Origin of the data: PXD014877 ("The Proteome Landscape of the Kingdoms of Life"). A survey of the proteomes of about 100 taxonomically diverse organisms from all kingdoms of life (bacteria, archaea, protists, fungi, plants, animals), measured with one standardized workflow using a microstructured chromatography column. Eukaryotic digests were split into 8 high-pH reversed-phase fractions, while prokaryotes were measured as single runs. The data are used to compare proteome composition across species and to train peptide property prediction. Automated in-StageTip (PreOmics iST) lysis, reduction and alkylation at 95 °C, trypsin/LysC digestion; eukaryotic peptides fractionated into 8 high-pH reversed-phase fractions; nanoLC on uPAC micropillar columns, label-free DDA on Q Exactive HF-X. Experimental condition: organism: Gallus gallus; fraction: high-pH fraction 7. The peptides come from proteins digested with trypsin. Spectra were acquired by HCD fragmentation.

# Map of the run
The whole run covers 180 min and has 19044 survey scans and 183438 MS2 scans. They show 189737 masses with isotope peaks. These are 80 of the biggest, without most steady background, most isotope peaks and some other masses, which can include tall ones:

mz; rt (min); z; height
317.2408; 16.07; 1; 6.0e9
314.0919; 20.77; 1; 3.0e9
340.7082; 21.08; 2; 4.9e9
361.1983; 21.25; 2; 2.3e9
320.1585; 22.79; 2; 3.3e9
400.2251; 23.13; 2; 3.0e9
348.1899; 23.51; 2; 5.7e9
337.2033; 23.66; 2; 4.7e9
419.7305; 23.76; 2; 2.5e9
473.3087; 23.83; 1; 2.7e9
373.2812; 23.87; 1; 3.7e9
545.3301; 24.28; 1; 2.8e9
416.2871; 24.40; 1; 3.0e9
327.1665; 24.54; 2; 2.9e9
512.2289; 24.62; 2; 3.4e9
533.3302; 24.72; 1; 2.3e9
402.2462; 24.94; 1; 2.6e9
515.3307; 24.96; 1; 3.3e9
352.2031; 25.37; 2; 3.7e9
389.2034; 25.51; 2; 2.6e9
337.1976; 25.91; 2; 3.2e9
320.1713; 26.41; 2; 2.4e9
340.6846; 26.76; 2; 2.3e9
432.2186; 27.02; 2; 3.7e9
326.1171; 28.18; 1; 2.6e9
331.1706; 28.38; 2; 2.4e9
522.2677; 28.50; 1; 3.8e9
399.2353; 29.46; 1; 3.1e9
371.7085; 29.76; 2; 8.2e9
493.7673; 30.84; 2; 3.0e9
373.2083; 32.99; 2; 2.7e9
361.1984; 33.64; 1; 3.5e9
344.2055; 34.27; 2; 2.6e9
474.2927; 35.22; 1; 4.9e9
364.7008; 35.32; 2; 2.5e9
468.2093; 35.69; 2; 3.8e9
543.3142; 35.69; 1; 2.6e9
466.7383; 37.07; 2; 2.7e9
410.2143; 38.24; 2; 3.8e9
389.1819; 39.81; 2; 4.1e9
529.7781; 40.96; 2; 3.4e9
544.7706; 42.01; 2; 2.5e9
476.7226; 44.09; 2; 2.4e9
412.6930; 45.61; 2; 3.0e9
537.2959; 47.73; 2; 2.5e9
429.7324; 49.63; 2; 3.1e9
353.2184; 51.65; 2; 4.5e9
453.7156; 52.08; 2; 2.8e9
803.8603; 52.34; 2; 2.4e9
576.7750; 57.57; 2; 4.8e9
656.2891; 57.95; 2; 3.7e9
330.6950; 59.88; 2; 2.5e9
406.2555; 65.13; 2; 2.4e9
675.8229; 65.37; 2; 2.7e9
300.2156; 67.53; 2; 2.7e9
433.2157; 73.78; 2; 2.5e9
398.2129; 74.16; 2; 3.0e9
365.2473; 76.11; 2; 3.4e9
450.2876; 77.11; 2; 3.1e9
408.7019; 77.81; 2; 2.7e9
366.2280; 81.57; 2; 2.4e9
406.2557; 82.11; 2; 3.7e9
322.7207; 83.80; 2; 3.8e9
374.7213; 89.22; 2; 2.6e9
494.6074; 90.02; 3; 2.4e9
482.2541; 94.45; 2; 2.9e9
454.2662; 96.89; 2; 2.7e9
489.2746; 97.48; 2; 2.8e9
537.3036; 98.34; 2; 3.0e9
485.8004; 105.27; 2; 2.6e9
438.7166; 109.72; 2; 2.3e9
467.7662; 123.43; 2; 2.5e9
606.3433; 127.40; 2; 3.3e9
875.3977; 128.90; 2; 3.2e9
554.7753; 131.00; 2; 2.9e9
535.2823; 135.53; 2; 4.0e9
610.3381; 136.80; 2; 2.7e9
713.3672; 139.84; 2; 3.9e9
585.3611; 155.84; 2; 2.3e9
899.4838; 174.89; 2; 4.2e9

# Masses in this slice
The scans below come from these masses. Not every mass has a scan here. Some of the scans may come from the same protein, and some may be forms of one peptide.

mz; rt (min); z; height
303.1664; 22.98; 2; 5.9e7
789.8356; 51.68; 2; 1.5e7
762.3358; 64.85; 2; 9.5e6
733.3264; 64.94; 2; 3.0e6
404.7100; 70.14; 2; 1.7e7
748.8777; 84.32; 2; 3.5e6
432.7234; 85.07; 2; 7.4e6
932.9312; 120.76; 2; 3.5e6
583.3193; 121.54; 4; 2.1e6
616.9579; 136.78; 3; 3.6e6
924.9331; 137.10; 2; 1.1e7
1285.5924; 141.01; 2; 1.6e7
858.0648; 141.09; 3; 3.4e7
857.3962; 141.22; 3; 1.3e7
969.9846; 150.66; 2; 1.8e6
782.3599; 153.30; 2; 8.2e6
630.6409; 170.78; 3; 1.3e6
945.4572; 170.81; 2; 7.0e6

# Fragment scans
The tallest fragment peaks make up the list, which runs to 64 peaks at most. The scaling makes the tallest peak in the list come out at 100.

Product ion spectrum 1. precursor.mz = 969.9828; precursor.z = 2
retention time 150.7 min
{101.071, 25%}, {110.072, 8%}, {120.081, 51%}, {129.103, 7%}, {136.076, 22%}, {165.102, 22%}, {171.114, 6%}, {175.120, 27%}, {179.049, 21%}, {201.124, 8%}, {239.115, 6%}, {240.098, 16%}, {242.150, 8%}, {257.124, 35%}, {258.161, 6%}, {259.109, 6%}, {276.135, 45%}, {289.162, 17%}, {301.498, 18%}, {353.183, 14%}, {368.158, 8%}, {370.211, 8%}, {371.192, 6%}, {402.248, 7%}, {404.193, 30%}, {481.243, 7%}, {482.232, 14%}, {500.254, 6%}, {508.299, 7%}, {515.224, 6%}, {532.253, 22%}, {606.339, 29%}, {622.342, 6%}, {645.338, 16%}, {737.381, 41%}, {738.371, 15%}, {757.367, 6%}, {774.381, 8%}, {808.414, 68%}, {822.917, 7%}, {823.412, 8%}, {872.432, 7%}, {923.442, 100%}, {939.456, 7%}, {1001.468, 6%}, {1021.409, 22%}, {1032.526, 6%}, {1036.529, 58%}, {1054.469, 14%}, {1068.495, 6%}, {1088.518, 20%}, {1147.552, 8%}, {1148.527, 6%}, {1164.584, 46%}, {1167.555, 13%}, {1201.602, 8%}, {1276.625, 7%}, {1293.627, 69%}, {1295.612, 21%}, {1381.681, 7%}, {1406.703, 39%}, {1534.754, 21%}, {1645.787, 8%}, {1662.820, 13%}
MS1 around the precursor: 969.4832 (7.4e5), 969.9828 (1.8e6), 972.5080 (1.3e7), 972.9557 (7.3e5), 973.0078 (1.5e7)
Shortlist:
1) FQQQLEQLN[Deamidated]AMGFINR with an M+1 precursor, probability 0.90
Source protein: Ubiquilin-4 (UBQLN4, A0A1D5P624)
What each peak is: 101.071 -> immonium Q | 120.081 -> immonium F | 175.120 -> y1 | 242.150 -> int QL | 257.124 -> int QQ | 259.109 -> b2-NH3 | 276.135 -> b2 | 289.162 -> y2 | 353.183 -> int QLE-H2O | 370.211 -> int QQL | 371.192 -> int QLE | 402.248 -> y3 | 404.193 -> b3 | 515.224 -> b4-NH3 | 532.253 -> b4 | 606.339 -> y5 | 645.338 -> b5 | 737.381 -> y6 | 774.381 -> b6 | 808.414 -> y7 | 822.917 -> y14-H2O 2+ | 823.412 -> y14-NH3 2+ | 923.442 -> y8 | 1036.529 -> y9 | 1147.552 -> y10-NH3 | 1164.584 -> y10 | 1293.627 -> y11 | 1406.703 -> y12 | 1662.820 -> y14

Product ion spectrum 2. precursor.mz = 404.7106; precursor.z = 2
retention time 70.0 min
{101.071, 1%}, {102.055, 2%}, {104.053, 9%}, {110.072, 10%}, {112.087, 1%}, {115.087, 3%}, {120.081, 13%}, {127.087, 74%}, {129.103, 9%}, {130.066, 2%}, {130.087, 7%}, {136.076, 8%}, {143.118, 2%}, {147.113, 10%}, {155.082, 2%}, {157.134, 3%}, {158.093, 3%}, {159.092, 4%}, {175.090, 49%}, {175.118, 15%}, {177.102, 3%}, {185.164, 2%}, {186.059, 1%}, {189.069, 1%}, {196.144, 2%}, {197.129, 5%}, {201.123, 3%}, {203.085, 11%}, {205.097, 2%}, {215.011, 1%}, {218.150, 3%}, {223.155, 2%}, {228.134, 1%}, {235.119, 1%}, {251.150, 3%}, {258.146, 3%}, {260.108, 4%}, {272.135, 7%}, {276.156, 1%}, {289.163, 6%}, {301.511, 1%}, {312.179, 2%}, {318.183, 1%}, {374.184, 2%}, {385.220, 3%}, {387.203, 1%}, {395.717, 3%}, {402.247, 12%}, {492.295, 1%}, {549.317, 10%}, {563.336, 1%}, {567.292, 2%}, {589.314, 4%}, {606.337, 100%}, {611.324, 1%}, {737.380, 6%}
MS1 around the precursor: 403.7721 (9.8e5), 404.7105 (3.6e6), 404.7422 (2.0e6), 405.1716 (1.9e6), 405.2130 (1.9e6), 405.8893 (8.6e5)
Shortlist:
1) AMGFINR, probability 0.50
2) AMGFLNR, probability 0.50
These differ only by I and L, which have the same mass.
Source protein: Ubiquilin-4 (UBQLN4, A0A1D5P624) (or a close relative)
What each peak is (best match): 104.053 -> immonium M | 112.087 -> immonium R-NH3 | 120.081 -> immonium F | 158.093 -> y1-NH3 | 175.090 -> a2 | 175.118 -> y1 | 177.102 -> int GF-CO | 189.069 -> int MG | 203.085 -> b2 | 205.097 -> int GF | 228.134 -> int IN | 260.108 -> b3 | 272.135 -> y2-NH3 | 289.163 -> y2 | 318.183 -> int GFI | 385.220 -> y3-NH3 | 402.247 -> y3 | 549.317 -> y4 | 589.314 -> y5-NH3 | 606.337 -> y5 | 737.380 -> y6

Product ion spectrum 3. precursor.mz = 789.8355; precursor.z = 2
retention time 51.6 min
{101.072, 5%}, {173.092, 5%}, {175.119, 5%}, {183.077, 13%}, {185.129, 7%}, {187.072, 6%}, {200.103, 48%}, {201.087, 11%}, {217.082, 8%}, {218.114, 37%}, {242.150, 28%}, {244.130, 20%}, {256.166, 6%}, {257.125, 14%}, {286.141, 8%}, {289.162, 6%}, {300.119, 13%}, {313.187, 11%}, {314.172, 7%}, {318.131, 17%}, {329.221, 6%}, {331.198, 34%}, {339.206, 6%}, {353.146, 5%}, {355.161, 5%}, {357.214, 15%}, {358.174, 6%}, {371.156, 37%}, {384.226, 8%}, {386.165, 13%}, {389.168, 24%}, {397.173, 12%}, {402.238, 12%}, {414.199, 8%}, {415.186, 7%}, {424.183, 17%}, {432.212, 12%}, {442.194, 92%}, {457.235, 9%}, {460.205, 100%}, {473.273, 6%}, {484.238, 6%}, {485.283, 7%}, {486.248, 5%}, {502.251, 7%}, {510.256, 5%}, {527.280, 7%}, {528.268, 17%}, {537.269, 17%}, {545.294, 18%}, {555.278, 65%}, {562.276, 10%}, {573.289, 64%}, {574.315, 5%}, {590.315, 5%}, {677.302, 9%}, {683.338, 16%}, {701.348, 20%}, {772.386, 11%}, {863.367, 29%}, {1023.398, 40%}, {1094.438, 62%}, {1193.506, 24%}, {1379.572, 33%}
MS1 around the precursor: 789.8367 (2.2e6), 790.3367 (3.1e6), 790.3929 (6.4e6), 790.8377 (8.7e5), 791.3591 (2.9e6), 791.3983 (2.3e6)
Shortlist:
1) AQGEVAC[Carbamidomethyl]GEDC[Carbamidomethyl]LNR, probability 0.99
Source protein: [histone H3]-lysine(36) N-trimethyltransferase (SETD2, A0A8V1ABI1)
What each peak is: 101.072 -> immonium Q | 175.119 -> y1 | 183.077 -> b2-NH3 | 200.103 -> b2 | 257.125 -> b3 | 286.141 -> int GEV | 289.162 -> y2 | 358.174 -> a4 | 386.165 -> b4 | 414.199 -> int QGEV | 562.276 -> y4 | 677.302 -> y5 | 863.367 -> y7 | 1023.398 -> y8 | 1094.438 -> y9 | 1193.506 -> y10 | 1379.572 -> y12

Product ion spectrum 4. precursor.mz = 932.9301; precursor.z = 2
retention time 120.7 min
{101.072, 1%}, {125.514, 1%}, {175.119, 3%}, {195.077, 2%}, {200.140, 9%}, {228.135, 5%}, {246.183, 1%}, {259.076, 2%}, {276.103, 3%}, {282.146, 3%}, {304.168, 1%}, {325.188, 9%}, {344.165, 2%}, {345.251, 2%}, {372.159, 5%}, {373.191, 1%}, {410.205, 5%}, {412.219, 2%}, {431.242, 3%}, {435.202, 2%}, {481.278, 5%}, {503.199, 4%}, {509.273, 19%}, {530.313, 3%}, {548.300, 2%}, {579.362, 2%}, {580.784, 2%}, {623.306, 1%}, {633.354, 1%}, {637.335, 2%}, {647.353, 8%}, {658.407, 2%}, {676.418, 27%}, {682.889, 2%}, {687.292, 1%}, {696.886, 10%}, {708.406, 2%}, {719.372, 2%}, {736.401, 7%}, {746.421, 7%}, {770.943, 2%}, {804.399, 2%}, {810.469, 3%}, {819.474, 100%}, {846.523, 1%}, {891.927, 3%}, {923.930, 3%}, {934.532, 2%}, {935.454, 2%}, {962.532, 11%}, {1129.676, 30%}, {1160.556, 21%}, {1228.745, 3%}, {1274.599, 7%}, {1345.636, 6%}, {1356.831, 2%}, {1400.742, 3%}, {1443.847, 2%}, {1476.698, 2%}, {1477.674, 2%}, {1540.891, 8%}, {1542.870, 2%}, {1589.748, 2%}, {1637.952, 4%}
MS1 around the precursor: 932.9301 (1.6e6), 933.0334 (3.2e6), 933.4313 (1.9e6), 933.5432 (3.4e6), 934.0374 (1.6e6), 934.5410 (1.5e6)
Shortlist:
1) QM[Oxidation]IMANPQMQQLMER, probability 0.99
Source protein: Ubiquilin-4 (UBQLN4, A0A1D5P624)
What each peak is: 101.072 -> a1 | 175.119 -> y1 | 259.076 -> b2-NH3 | 276.103 -> b2 | 304.168 -> y2 | 372.159 -> b3-NH3 | 435.202 -> y3 | 503.199 -> b4-NH3 | 580.784 -> y9 2+ | 687.292 -> b6-H2O | 804.399 -> y6 | 923.930 -> p-H2O 2+ | 935.454 -> y7 | 1160.556 -> y9 | 1274.599 -> y10 | 1345.636 -> y11 | 1476.698 -> y12 | 1589.748 -> y13
Looks chimeric with: NLPPSGAVPVSGIPPHVVK (2+), giving 228.135 -> b2 | 246.183 -> y2 | 325.188 -> b3 | 345.251 -> y3 | 509.273 -> b5 | 579.362 -> y5 | 637.335 -> b7 | 676.418 -> y6 | 736.401 -> b8 | 846.523 -> y8 | 1129.676 -> y11 | 1228.745 -> y12 | 1540.891 -> y16

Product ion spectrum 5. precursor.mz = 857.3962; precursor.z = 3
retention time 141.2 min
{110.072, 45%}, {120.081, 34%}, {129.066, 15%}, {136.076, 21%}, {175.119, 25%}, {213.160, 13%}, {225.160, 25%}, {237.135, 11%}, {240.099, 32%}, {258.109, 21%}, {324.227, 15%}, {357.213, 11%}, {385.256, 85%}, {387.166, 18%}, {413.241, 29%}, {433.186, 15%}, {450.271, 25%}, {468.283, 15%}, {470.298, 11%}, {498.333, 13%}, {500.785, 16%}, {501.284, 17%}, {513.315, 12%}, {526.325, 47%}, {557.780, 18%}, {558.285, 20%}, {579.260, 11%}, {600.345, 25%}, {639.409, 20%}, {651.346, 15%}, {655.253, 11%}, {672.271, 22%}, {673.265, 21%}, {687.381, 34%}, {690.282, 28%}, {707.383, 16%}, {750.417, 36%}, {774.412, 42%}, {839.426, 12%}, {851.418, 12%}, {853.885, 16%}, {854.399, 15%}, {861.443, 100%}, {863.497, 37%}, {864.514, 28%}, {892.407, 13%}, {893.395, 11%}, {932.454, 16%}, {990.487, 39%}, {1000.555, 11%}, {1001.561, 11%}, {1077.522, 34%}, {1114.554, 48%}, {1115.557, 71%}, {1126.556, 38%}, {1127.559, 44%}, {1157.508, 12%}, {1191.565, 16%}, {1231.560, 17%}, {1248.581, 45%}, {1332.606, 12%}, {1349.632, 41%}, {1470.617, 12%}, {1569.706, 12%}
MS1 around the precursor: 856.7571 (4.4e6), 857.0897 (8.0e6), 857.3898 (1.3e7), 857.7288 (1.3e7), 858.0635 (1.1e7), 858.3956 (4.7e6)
Shortlist:
1) EQFGNNPFSSLTGNSESSSSQPLR, probability 0.99
Source protein: Ubiquilin-4 (UBQLN4, A0A1D5P624)
What each peak is: 120.081 -> immonium F | 175.119 -> y1 | 240.099 -> b2-H2O | 258.109 -> b2 | 385.256 -> y3 | 387.166 -> b3-H2O | 433.186 -> int FGNN | 513.315 -> y4 | 600.345 -> y5 | 672.271 -> b6-H2O | 673.265 -> b6-NH3 | 687.381 -> y6 | 690.282 -> b6 | 774.412 -> y7 | 861.443 -> y8 | 990.487 -> y9 | 1077.522 -> y10 | 1191.565 -> y11 | 1231.560 -> y12-NH3 | 1248.581 -> y12 | 1332.606 -> y13-NH3 | 1349.632 -> y13
Looks chimeric with: GAYSYNHVYTPTDVHLVIEYAR (3+), giving 129.066 -> b2 | 651.346 -> y5 | 750.417 -> y6 | 863.497 -> y7 | 1000.555 -> y8

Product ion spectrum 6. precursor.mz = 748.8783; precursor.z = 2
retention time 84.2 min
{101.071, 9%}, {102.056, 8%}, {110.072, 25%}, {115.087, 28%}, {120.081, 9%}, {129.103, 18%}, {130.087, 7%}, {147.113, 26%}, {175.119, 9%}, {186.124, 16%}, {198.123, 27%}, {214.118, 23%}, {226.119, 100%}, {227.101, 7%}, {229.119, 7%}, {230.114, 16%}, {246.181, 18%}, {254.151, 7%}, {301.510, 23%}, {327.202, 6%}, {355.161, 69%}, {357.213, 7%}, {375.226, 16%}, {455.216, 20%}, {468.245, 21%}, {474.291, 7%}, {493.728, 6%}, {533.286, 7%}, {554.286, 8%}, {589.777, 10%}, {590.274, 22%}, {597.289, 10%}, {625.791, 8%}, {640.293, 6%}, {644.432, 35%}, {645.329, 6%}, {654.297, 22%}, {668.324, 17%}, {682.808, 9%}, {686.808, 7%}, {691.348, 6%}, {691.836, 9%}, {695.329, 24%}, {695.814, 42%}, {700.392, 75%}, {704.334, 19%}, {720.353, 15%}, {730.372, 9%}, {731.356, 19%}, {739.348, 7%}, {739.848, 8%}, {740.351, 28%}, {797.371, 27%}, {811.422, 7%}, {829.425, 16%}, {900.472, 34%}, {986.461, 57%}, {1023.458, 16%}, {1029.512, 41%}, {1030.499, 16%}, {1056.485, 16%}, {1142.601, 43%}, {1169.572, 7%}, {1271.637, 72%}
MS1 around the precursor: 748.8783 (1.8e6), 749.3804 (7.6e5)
Shortlist:
1) PQELEAEPEVEVK, probability 0.99
Source protein: [histone H3]-lysine(36) N-trimethyltransferase (SETD2, A0A8V1ABI1)
What each peak is: 101.071 -> immonium Q | 102.056 -> immonium E | 129.103 -> y1-H2O | 130.087 -> y1-NH3 | 147.113 -> y1 | 198.123 -> a2 | 226.119 -> b2 | 227.101 -> int EP | 229.119 -> int EV | 246.181 -> y2 | 355.161 -> b3 | 357.213 -> y3-H2O | 375.226 -> y3 | 455.216 -> int EPEV | 468.245 -> b4 | 474.291 -> y4 | 554.286 -> int PEVEV | 597.289 -> b5 | 668.324 -> b6 | 691.348 -> y12-H2O 2+ | 691.836 -> y12-NH3 2+ | 700.392 -> y6 | 797.371 -> b7 | 811.422 -> y7-H2O | 829.425 -> y7 | 900.472 -> y8 | 1023.458 -> b9 | 1029.512 -> y9 | 1142.601 -> y10 | 1271.637 -> y11

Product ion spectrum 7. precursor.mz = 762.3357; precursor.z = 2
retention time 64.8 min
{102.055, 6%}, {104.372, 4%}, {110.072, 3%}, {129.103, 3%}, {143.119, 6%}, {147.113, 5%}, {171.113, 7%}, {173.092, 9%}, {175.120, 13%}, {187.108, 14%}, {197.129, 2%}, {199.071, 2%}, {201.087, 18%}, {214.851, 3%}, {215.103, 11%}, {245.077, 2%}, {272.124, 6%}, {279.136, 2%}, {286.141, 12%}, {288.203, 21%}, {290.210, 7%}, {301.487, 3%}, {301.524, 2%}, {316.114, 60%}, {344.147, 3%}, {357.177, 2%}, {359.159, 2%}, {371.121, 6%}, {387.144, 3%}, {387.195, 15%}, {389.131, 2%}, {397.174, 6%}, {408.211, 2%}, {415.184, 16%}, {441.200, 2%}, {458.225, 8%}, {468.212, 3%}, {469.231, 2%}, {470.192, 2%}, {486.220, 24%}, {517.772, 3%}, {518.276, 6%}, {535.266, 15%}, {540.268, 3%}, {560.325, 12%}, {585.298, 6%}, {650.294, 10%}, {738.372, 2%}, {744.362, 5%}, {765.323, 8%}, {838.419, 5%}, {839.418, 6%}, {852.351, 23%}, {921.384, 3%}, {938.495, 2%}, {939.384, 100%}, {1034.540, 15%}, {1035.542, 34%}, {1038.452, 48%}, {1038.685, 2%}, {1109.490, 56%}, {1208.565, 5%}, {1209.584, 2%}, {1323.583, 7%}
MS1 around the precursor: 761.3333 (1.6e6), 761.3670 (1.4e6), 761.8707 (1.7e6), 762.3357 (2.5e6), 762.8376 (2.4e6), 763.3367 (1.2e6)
Shortlist:
1) AEDVAVSSDDSLC[Carbamidomethyl]R, probability 0.99
Source protein: [histone H3]-lysine(36) N-trimethyltransferase (SETD2, A0A8V1ABI1)
What each peak is: 102.055 -> immonium E | 143.119 -> int VA-CO | 171.113 -> int VA | 173.092 -> a2 | 175.120 -> y1 | 187.108 -> int VS | 201.087 -> b2 | 245.077 -> int ED | 286.141 -> int DVA | 316.114 -> b3 | 344.147 -> int EDV | 397.174 -> b4-H2O | 415.184 -> b4 | 458.225 -> a5 | 468.212 -> b5-H2O | 470.192 -> y8 2+ | 486.220 -> b5 | 535.266 -> y4 | 650.294 -> y5 | 765.323 -> y6 | 852.351 -> y7 | 939.384 -> y8 | 1038.452 -> y9 | 1109.490 -> y10 | 1208.565 -> y11 | 1323.583 -> y12
Looks chimeric with: VDGSEPVTSEISSSK (2+), giving 147.113 -> y1 | 215.103 -> b2 | 272.124 -> b3 | 359.159 -> b4 | 408.211 -> y4 | 838.419 -> y8 | 1034.540 -> y10

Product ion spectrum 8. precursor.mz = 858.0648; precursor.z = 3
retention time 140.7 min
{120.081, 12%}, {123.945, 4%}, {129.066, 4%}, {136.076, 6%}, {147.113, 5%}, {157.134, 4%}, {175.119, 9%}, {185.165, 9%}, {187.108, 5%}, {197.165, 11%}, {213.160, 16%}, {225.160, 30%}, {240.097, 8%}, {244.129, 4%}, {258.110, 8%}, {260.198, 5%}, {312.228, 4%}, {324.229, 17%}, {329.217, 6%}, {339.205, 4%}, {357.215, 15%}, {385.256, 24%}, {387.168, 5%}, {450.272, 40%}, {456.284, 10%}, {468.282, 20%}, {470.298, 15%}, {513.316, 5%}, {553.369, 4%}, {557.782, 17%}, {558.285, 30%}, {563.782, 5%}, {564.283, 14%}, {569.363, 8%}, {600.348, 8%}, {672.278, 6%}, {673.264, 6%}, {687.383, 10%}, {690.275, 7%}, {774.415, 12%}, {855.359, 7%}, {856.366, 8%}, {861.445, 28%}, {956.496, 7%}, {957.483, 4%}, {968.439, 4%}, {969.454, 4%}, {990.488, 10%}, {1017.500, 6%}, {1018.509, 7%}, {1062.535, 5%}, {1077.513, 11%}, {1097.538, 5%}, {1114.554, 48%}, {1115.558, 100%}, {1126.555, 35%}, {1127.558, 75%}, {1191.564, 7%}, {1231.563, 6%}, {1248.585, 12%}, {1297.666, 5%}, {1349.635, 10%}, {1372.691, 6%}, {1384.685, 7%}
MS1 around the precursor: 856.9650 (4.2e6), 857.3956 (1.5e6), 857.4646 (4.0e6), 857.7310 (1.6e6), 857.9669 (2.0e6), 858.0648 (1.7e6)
Shortlist:
1) EQFGNNPFSSLTGNSESSSSQPLR with an M+2 precursor, probability 0.99
Source protein: Ubiquilin-4 (UBQLN4, A0A1D5P624)
What each peak is: 120.081 -> immonium F | 175.119 -> y1 | 240.097 -> b2-H2O | 258.110 -> b2 | 339.205 -> int QPL | 385.256 -> y3 | 387.168 -> b3-H2O | 513.316 -> y4 | 600.348 -> y5 | 672.278 -> b6-H2O | 673.264 -> b6-NH3 | 687.383 -> y6 | 774.415 -> y7 | 861.445 -> y8 | 990.488 -> y9 | 1077.513 -> y10 | 1191.564 -> y11 | 1231.563 -> y12-NH3 | 1248.585 -> y12 | 1349.635 -> y13

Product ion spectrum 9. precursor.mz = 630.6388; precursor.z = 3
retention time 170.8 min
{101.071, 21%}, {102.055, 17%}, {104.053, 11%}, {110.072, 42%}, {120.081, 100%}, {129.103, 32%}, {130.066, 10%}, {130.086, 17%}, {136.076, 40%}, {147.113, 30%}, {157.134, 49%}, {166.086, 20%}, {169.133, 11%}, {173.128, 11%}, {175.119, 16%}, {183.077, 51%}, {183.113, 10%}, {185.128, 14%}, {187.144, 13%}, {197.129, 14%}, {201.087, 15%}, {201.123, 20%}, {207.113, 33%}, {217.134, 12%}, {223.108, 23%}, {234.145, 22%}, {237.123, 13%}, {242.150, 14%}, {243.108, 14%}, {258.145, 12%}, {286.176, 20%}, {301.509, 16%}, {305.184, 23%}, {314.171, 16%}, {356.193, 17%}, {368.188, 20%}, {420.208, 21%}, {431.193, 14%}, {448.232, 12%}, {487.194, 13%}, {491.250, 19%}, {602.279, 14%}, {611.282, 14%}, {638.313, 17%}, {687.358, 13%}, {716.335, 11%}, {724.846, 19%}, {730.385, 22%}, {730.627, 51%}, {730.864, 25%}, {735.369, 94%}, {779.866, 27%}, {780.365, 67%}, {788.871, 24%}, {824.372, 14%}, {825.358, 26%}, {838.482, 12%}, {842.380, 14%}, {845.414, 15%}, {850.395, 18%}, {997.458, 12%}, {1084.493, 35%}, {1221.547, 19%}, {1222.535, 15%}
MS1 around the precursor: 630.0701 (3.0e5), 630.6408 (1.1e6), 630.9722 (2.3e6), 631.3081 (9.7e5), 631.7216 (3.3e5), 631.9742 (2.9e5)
Shortlist:
1) [Acetyl]-SAIQNLHSFDPFADASK, probability 0.99
Source protein: Eukaryotic translation initiation factor 1 (EIF1, P41567, Homo sapiens)
What each peak is: 101.071 -> immonium Q | 102.055 -> a1 | 110.072 -> immonium H | 120.081 -> immonium F | 129.103 -> y1-H2O | 130.086 -> y1-NH3 | 147.113 -> y1 | 157.134 -> int AI-CO | 183.077 -> b2-H2O | 185.128 -> int AI | 201.087 -> b2 | 234.145 -> y2 | 237.123 -> y5-H2O 2+ | 242.150 -> int IQ | 243.108 -> int QN | 286.176 -> a3 | 305.184 -> y3 | 314.171 -> b3 | 356.193 -> int IQN | 368.188 -> y7 2+ | 420.208 -> y4 | 431.193 -> int DPFA | 487.194 -> int HSFD | 491.250 -> y5 | 602.279 -> y11-H2O 2+ | 611.282 -> y11 2+ | 638.313 -> y6 | 716.335 -> y13-NH3 2+ | 724.846 -> y13 2+ | 735.369 -> y7 | 779.866 -> y14-H2O 2+ | 780.365 -> y14-NH3 2+ | 788.871 -> y14 2+ | 845.414 -> y15 2+ | 850.395 -> y8 | 997.458 -> y9 | 1084.493 -> y10 | 1221.547 -> y11

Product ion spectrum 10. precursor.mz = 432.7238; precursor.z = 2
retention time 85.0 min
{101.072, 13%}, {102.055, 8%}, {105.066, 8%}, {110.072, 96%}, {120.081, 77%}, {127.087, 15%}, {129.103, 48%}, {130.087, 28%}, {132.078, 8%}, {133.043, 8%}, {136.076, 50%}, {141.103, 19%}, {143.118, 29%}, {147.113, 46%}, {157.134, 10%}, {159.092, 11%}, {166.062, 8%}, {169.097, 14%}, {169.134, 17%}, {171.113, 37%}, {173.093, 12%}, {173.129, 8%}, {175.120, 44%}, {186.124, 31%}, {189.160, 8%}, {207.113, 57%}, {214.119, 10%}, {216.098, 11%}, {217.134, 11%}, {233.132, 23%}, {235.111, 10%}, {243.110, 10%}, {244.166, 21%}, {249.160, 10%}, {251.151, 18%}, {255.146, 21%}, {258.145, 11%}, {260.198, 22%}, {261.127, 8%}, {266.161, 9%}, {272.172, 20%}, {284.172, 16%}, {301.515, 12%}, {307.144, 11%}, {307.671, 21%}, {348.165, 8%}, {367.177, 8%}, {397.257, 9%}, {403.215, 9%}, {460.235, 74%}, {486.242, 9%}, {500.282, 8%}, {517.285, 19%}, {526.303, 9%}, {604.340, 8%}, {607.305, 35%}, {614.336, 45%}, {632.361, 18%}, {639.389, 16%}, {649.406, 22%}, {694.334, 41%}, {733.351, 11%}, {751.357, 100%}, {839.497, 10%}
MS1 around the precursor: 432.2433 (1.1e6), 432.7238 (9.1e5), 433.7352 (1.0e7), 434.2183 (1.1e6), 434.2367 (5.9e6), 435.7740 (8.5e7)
Shortlist:
1) LGSFGMPR, probability 0.99
Source protein: Ubiquilin-4 (UBQLN4, A0A1D5P624)
What each peak is: 120.081 -> immonium F | 143.118 -> a2 | 171.113 -> b2 | 175.120 -> y1 | 255.146 -> y2-NH3 | 258.145 -> b3 | 272.172 -> y2 | 367.177 -> y7-H2O 2+ | 403.215 -> y3 | 460.235 -> y4 | 607.305 -> y5 | 694.334 -> y6 | 733.351 -> y7-H2O | 751.357 -> y7

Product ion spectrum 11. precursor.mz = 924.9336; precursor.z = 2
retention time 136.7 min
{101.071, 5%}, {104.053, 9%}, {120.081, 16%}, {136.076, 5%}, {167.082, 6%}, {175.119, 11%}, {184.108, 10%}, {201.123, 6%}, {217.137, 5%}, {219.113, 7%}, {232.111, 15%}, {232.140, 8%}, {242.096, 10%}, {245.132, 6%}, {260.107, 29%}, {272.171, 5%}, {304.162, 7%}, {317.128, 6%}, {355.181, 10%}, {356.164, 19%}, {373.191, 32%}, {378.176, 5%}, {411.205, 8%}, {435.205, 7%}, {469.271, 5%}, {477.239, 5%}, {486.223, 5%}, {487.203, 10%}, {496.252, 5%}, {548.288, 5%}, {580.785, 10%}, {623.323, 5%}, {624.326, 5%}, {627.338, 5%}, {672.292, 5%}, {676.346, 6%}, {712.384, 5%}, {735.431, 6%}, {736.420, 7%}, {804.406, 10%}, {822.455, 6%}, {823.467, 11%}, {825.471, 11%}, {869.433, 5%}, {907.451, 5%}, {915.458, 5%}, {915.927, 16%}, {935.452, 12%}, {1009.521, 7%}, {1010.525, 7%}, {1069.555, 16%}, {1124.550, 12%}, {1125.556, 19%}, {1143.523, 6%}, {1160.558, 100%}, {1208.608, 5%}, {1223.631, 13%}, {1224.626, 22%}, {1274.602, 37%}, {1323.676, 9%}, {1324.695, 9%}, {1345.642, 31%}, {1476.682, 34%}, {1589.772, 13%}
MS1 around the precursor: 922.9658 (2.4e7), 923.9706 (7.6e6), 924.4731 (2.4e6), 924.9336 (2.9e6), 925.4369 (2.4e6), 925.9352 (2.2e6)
Against scan 4, the neutral mass is about 15.99 Da lighter. The peaks in common include that scan's y6, y7, y9, y9 2+, y10, y11, y12 and y13. Moved by the same mass: scan 4's b2 to 260.107.
Shortlist:
1) QMIMANPQMQQLMER, probability 0.99
Source protein: Ubiquilin-4 (UBQLN4, A0A1D5P624)
What each peak is: 101.071 -> a1 | 104.053 -> immonium M | 175.119 -> y1 | 217.137 -> int MI-CO | 232.111 -> a2 | 242.096 -> b2-H2O | 245.132 -> int MI | 260.107 -> b2 | 304.162 -> y2 | 317.128 -> int MAN | 355.181 -> b3-H2O | 356.164 -> b3-NH3 | 373.191 -> b3 | 435.205 -> y3 | 486.223 -> b4-H2O | 487.203 -> b4-NH3 | 548.288 -> y4 | 580.785 -> y9 2+ | 672.292 -> b6-NH3 | 676.346 -> y5 | 804.406 -> y6 | 915.927 -> p-H2O 2+ | 935.452 -> y7 | 1143.523 -> y9-NH3 | 1160.558 -> y9 | 1274.602 -> y10 | 1345.642 -> y11 | 1476.682 -> y12 | 1589.772 -> y13

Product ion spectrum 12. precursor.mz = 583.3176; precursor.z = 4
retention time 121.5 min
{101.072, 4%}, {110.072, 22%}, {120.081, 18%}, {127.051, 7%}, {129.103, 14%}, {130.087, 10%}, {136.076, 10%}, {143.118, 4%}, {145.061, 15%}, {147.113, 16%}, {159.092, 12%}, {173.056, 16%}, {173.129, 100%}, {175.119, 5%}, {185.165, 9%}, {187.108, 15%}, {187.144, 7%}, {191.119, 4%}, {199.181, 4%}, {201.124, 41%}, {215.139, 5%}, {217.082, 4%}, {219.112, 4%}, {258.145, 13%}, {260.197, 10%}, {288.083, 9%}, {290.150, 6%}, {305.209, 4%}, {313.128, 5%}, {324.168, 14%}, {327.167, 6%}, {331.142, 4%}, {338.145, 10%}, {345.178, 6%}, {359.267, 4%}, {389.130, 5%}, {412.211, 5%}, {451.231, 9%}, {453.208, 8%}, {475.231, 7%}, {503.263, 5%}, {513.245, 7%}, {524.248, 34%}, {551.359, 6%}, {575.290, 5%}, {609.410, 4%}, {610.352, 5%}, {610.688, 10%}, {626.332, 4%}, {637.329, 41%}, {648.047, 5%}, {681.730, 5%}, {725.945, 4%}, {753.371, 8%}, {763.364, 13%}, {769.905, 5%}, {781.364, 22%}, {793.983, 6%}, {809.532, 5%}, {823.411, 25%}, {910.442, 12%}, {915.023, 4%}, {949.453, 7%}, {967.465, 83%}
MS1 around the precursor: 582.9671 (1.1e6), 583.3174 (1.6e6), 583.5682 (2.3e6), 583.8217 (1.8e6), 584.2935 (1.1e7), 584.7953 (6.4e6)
Shortlist:
1) DGDTLNQHGIK[Carbamidomethyl]DGLTVHLVIK, probability 0.45
2) DGDTLNQH[Carbamidomethyl]GIKDGLTVHLVIK, probability 0.20
The fragments leave the site open.
Source protein: Ubiquilin-4 (UBQLN4, A0A1D5P624), if the peptide is right
What each peak is (best match): 101.072 -> immonium Q | 110.072 -> immonium H | 129.103 -> y1-H2O | 130.087 -> y1-NH3 | 145.061 -> a2 | 147.113 -> y1 | 173.056 -> b2 | 260.197 -> y2 | 288.083 -> b3 | 305.209 -> y5 2+ | 359.267 -> y3 | 389.130 -> b4 | 609.410 -> y5 | 610.352 -> y16 3+ | 610.688 -> y16 3+ M+1 | 648.047 -> y17 3+ | 681.730 -> y18 3+ | 809.532 -> y7 | 915.023 -> y16 2+

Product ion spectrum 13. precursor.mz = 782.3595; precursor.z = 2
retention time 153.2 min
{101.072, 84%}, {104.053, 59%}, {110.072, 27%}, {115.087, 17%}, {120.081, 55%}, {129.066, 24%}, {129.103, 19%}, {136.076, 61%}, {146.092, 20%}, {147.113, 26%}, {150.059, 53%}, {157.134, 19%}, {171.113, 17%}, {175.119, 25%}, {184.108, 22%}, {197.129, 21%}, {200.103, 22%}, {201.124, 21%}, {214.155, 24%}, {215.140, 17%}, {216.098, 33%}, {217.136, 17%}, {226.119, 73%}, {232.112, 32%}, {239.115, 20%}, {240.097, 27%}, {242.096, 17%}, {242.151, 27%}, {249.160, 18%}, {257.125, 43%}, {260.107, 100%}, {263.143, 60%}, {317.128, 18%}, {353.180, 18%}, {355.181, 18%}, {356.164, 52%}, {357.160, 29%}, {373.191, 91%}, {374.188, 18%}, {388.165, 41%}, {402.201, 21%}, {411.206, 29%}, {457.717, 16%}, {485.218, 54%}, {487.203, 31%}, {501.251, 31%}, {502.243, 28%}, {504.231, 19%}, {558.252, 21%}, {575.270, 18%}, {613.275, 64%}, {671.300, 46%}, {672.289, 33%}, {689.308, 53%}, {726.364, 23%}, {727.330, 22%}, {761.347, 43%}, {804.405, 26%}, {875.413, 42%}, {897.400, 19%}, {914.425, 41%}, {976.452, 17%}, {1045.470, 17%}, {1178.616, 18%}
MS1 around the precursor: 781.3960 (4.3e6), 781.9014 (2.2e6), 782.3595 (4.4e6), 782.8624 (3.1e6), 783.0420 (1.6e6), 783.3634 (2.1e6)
Relative to scan 11, the neutral mass is about 285.15 Da lighter. Shared peaks include that scan's b2 and b3. Shifted by that mass: scan 11's y3 to 150.059 (y1 here), y4 to 263.143 (y2 here), y9 to 875.413 (y7 here).
Shortlist:
1) QMIMANPQMQQLM, probability 0.99
Source protein: Ubiquilin-4 (UBQLN4, A0A1D5P624)
What each peak is: 101.072 -> a1 | 104.053 -> immonium M | 150.059 -> y1 | 214.155 -> int QL-CO | 226.119 -> int PQ | 232.112 -> a2 | 242.096 -> b2-H2O | 242.151 -> int QL | 257.125 -> int QQ | 260.107 -> b2 | 263.143 -> y2 | 317.128 -> int MAN | 355.181 -> b3-H2O | 356.164 -> b3-NH3 | 357.160 -> int PQM | 373.191 -> b3 | 388.165 -> int QMQ | 485.218 -> int PQMQ | 487.203 -> b4-NH3 | 501.251 -> y4-H2O | 504.231 -> b4 | 575.270 -> b5 | 613.275 -> int PQMQQ | 671.300 -> b6-H2O | 672.289 -> b6-NH3 | 689.308 -> b6 | 726.364 -> int PQMQQL | 875.413 -> y7 | 897.400 -> b8-NH3 | 914.425 -> b8 | 1045.470 -> b9

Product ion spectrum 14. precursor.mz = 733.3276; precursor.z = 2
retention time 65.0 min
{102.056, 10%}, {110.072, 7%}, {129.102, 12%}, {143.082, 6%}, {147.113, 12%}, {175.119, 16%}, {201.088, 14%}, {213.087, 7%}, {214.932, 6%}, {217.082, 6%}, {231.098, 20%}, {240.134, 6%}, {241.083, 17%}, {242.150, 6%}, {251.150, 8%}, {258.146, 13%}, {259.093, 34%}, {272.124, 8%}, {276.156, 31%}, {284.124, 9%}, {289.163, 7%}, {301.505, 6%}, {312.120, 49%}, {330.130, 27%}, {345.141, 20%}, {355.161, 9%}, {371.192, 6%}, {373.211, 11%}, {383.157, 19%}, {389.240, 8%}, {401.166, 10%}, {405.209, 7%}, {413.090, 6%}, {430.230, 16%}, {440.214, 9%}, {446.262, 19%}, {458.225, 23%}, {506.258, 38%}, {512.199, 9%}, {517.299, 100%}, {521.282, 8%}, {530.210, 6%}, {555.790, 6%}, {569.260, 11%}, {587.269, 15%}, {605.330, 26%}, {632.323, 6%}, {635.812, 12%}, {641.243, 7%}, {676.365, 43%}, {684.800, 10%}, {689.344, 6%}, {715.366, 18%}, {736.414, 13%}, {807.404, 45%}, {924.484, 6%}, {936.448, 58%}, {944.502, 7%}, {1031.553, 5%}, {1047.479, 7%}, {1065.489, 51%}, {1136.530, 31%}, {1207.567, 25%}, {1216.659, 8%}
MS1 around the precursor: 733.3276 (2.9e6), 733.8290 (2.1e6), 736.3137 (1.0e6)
Shortlist:
1) EEAAEEMAVTTER, probability 0.99
Source protein: [histone H3]-lysine(36) N-trimethyltransferase (SETD2, A0A8V1ABI1)
What each peak is: 102.056 -> a1 | 143.082 -> int AA | 175.119 -> y1 | 201.088 -> int EA | 231.098 -> a2 | 241.083 -> b2-H2O | 259.093 -> b2 | 272.124 -> int EAA | 312.120 -> b3-H2O | 330.130 -> b3 | 373.211 -> int AVTT | 383.157 -> b4-H2O | 401.166 -> b4 | 405.209 -> y3 | 506.258 -> y4 | 512.199 -> b5-H2O | 530.210 -> b5 | 605.330 -> y5 | 641.243 -> b6-H2O | 676.365 -> y6 | 807.404 -> y7 | 936.448 -> y8 | 1047.479 -> y9-H2O | 1065.489 -> y9 | 1136.530 -> y10 | 1207.567 -> y11

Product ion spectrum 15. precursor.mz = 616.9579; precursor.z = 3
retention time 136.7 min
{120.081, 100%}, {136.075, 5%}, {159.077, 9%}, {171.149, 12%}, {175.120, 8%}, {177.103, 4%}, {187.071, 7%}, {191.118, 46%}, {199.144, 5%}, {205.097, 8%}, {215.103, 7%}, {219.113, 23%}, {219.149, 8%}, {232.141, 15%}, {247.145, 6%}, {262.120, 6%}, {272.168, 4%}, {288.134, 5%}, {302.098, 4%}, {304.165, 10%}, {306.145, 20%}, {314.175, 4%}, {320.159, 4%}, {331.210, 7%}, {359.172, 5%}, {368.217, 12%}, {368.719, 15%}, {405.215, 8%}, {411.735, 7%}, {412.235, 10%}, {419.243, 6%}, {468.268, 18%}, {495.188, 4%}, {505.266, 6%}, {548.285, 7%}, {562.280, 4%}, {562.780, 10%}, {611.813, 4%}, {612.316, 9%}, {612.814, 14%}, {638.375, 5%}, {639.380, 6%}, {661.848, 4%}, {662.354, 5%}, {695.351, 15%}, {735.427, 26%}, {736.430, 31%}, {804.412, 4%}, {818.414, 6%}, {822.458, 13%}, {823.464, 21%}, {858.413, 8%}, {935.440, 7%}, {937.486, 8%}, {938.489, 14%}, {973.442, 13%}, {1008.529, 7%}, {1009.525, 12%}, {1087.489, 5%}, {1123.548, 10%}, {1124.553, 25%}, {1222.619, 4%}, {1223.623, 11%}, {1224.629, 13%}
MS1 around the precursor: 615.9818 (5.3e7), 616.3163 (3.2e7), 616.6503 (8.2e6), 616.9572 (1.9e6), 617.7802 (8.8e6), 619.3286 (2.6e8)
The same neutral mass as scan 11, at another charge and at about the same time. Shared peaks include scan 11's y1, y2, y4, y6 and y7.
Shortlist:
1) QMIMANPQMQQLMER, probability 0.60
Source protein: Ubiquilin-4 (UBQLN4, A0A1D5P624), if the peptide is right
What each peak is: 175.120 -> y1 | 304.165 -> y2 | 548.285 -> y4 | 804.412 -> y6 | 935.440 -> y7

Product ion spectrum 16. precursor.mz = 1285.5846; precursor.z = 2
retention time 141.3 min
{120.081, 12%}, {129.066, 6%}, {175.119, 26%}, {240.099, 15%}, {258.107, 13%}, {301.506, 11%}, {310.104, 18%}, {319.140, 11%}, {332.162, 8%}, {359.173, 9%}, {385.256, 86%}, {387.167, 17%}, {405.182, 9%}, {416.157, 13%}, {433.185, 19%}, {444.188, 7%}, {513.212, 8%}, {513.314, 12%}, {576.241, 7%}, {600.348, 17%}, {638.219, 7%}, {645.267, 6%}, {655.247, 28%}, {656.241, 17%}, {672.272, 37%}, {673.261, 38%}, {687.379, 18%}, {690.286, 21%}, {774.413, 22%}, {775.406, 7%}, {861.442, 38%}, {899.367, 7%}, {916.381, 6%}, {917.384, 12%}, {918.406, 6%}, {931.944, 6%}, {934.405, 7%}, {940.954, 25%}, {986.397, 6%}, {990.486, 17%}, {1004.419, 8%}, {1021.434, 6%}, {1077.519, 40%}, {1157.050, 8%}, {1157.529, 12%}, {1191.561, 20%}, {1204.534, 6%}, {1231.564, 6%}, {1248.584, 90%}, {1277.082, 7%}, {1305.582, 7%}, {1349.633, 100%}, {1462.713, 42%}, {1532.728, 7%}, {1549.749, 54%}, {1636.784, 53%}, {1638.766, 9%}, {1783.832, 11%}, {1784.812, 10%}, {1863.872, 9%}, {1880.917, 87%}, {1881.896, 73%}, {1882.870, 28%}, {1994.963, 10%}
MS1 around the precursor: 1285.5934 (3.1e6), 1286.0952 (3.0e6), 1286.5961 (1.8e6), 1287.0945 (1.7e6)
Same neutral mass as scan 5, at another charge and at about the same time. Shared peaks include that scan's y6, y7, y8, y9, y10, y11, y12 and y13.
Shortlist:
1) EQFGNNPFSSLTGNSESSSSQPLR, probability 0.90
Source protein: Ubiquilin-4 (UBQLN4, A0A1D5P624)
What each peak is: 120.081 -> immonium F | 175.119 -> y1 | 240.099 -> b2-H2O | 258.107 -> b2 | 319.140 -> int FGN | 332.162 -> int PFS | 359.173 -> int NPF | 385.256 -> y3 | 387.167 -> b3-H2O | 405.182 -> b3 | 433.185 -> int FGNN | 444.188 -> b4-H2O | 513.314 -> y4 | 576.241 -> b5 | 600.348 -> y5 | 672.272 -> b6-H2O | 673.261 -> b6-NH3 | 687.379 -> y6 | 690.286 -> b6 | 774.413 -> y7 | 861.442 -> y8 | 917.384 -> b8-NH3 | 931.944 -> y18-H2O 2+ | 934.405 -> b8 | 940.954 -> y18 2+ | 990.486 -> y9 | 1004.419 -> b9-NH3 | 1021.434 -> b9 | 1077.519 -> y10 | 1157.050 -> y22 2+ | 1191.561 -> y11 | 1204.534 -> b11-NH3 | 1231.564 -> y12-NH3 | 1248.584 -> y12 | 1277.082 -> p-NH3 2+ | 1305.582 -> b12-NH3 | 1349.633 -> y13 | 1462.713 -> y14 | 1532.728 -> y15-NH3 | 1549.749 -> y15 | 1636.784 -> y16 | 1863.872 -> y18-NH3 | 1880.917 -> y18

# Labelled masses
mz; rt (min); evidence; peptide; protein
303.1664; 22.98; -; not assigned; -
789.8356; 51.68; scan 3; AQGEVAC[Carbamidomethyl]GEDC[Carbamidomethyl]LNR; SETD2
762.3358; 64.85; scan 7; AEDVAVSSDDSLC[Carbamidomethyl]R; SETD2
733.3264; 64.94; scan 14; EEAAEEMAVTTER; SETD2
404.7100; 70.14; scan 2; AMGFINR (I or L uncertain); UBQLN4 (or a close relative)
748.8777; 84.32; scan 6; PQELEAEPEVEVK; SETD2
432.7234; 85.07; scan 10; LGSFGMPR; UBQLN4
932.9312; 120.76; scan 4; QM[Oxidation]IMANPQMQQLMER; UBQLN4
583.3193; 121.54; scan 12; DGDTLNQHGIK[Carbamidomethyl]DGLTVHLVIK (only a guess); UBQLN4, if the peptide is right
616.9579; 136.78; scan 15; QMIMANPQMQQLMER (uncertain); UBQLN4, if the peptide is right
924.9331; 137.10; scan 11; QMIMANPQMQQLMER; UBQLN4
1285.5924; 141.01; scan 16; EQFGNNPFSSLTGNSESSSSQPLR; UBQLN4
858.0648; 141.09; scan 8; EQFGNNPFSSLTGNSESSSSQPLR with an M+2 precursor; UBQLN4
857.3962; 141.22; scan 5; EQFGNNPFSSLTGNSESSSSQPLR; UBQLN4
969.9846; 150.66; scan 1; FQQQLEQLN[Deamidated]AMGFINR with an M+1 precursor; UBQLN4
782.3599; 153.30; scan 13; QMIMANPQMQQLM; UBQLN4
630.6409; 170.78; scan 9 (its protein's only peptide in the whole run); [Acetyl]-SAIQNLHSFDPFADASK; EIF1 (rests on one peptide)
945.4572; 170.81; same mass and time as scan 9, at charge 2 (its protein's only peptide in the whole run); [Acetyl]-SAIQNLHSFDPFADASK; EIF1 (rests on one peptide)

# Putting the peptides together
- Scans 1, 2, 4, 5, 8, 10, 11, 13 and 16: 6 peptides of Ubiquilin-4 (UBQLN4, A0A1D5P624). These scans cover residues 225-239, 307-330, 498-505 and 564-579 of its 606 residues. 1 of the peptides could also come from a close relative. Scans 12 and 15 may belong here too.
- Scans 3, 6, 7 and 14: 4 peptides of [histone H3]-lysine(36) N-trimethyltransferase (SETD2, A0A8V1ABI1). These scans cover residues 761-774, 1026-1038, 1587-1600 and 2022-2034 of its 2634 residues.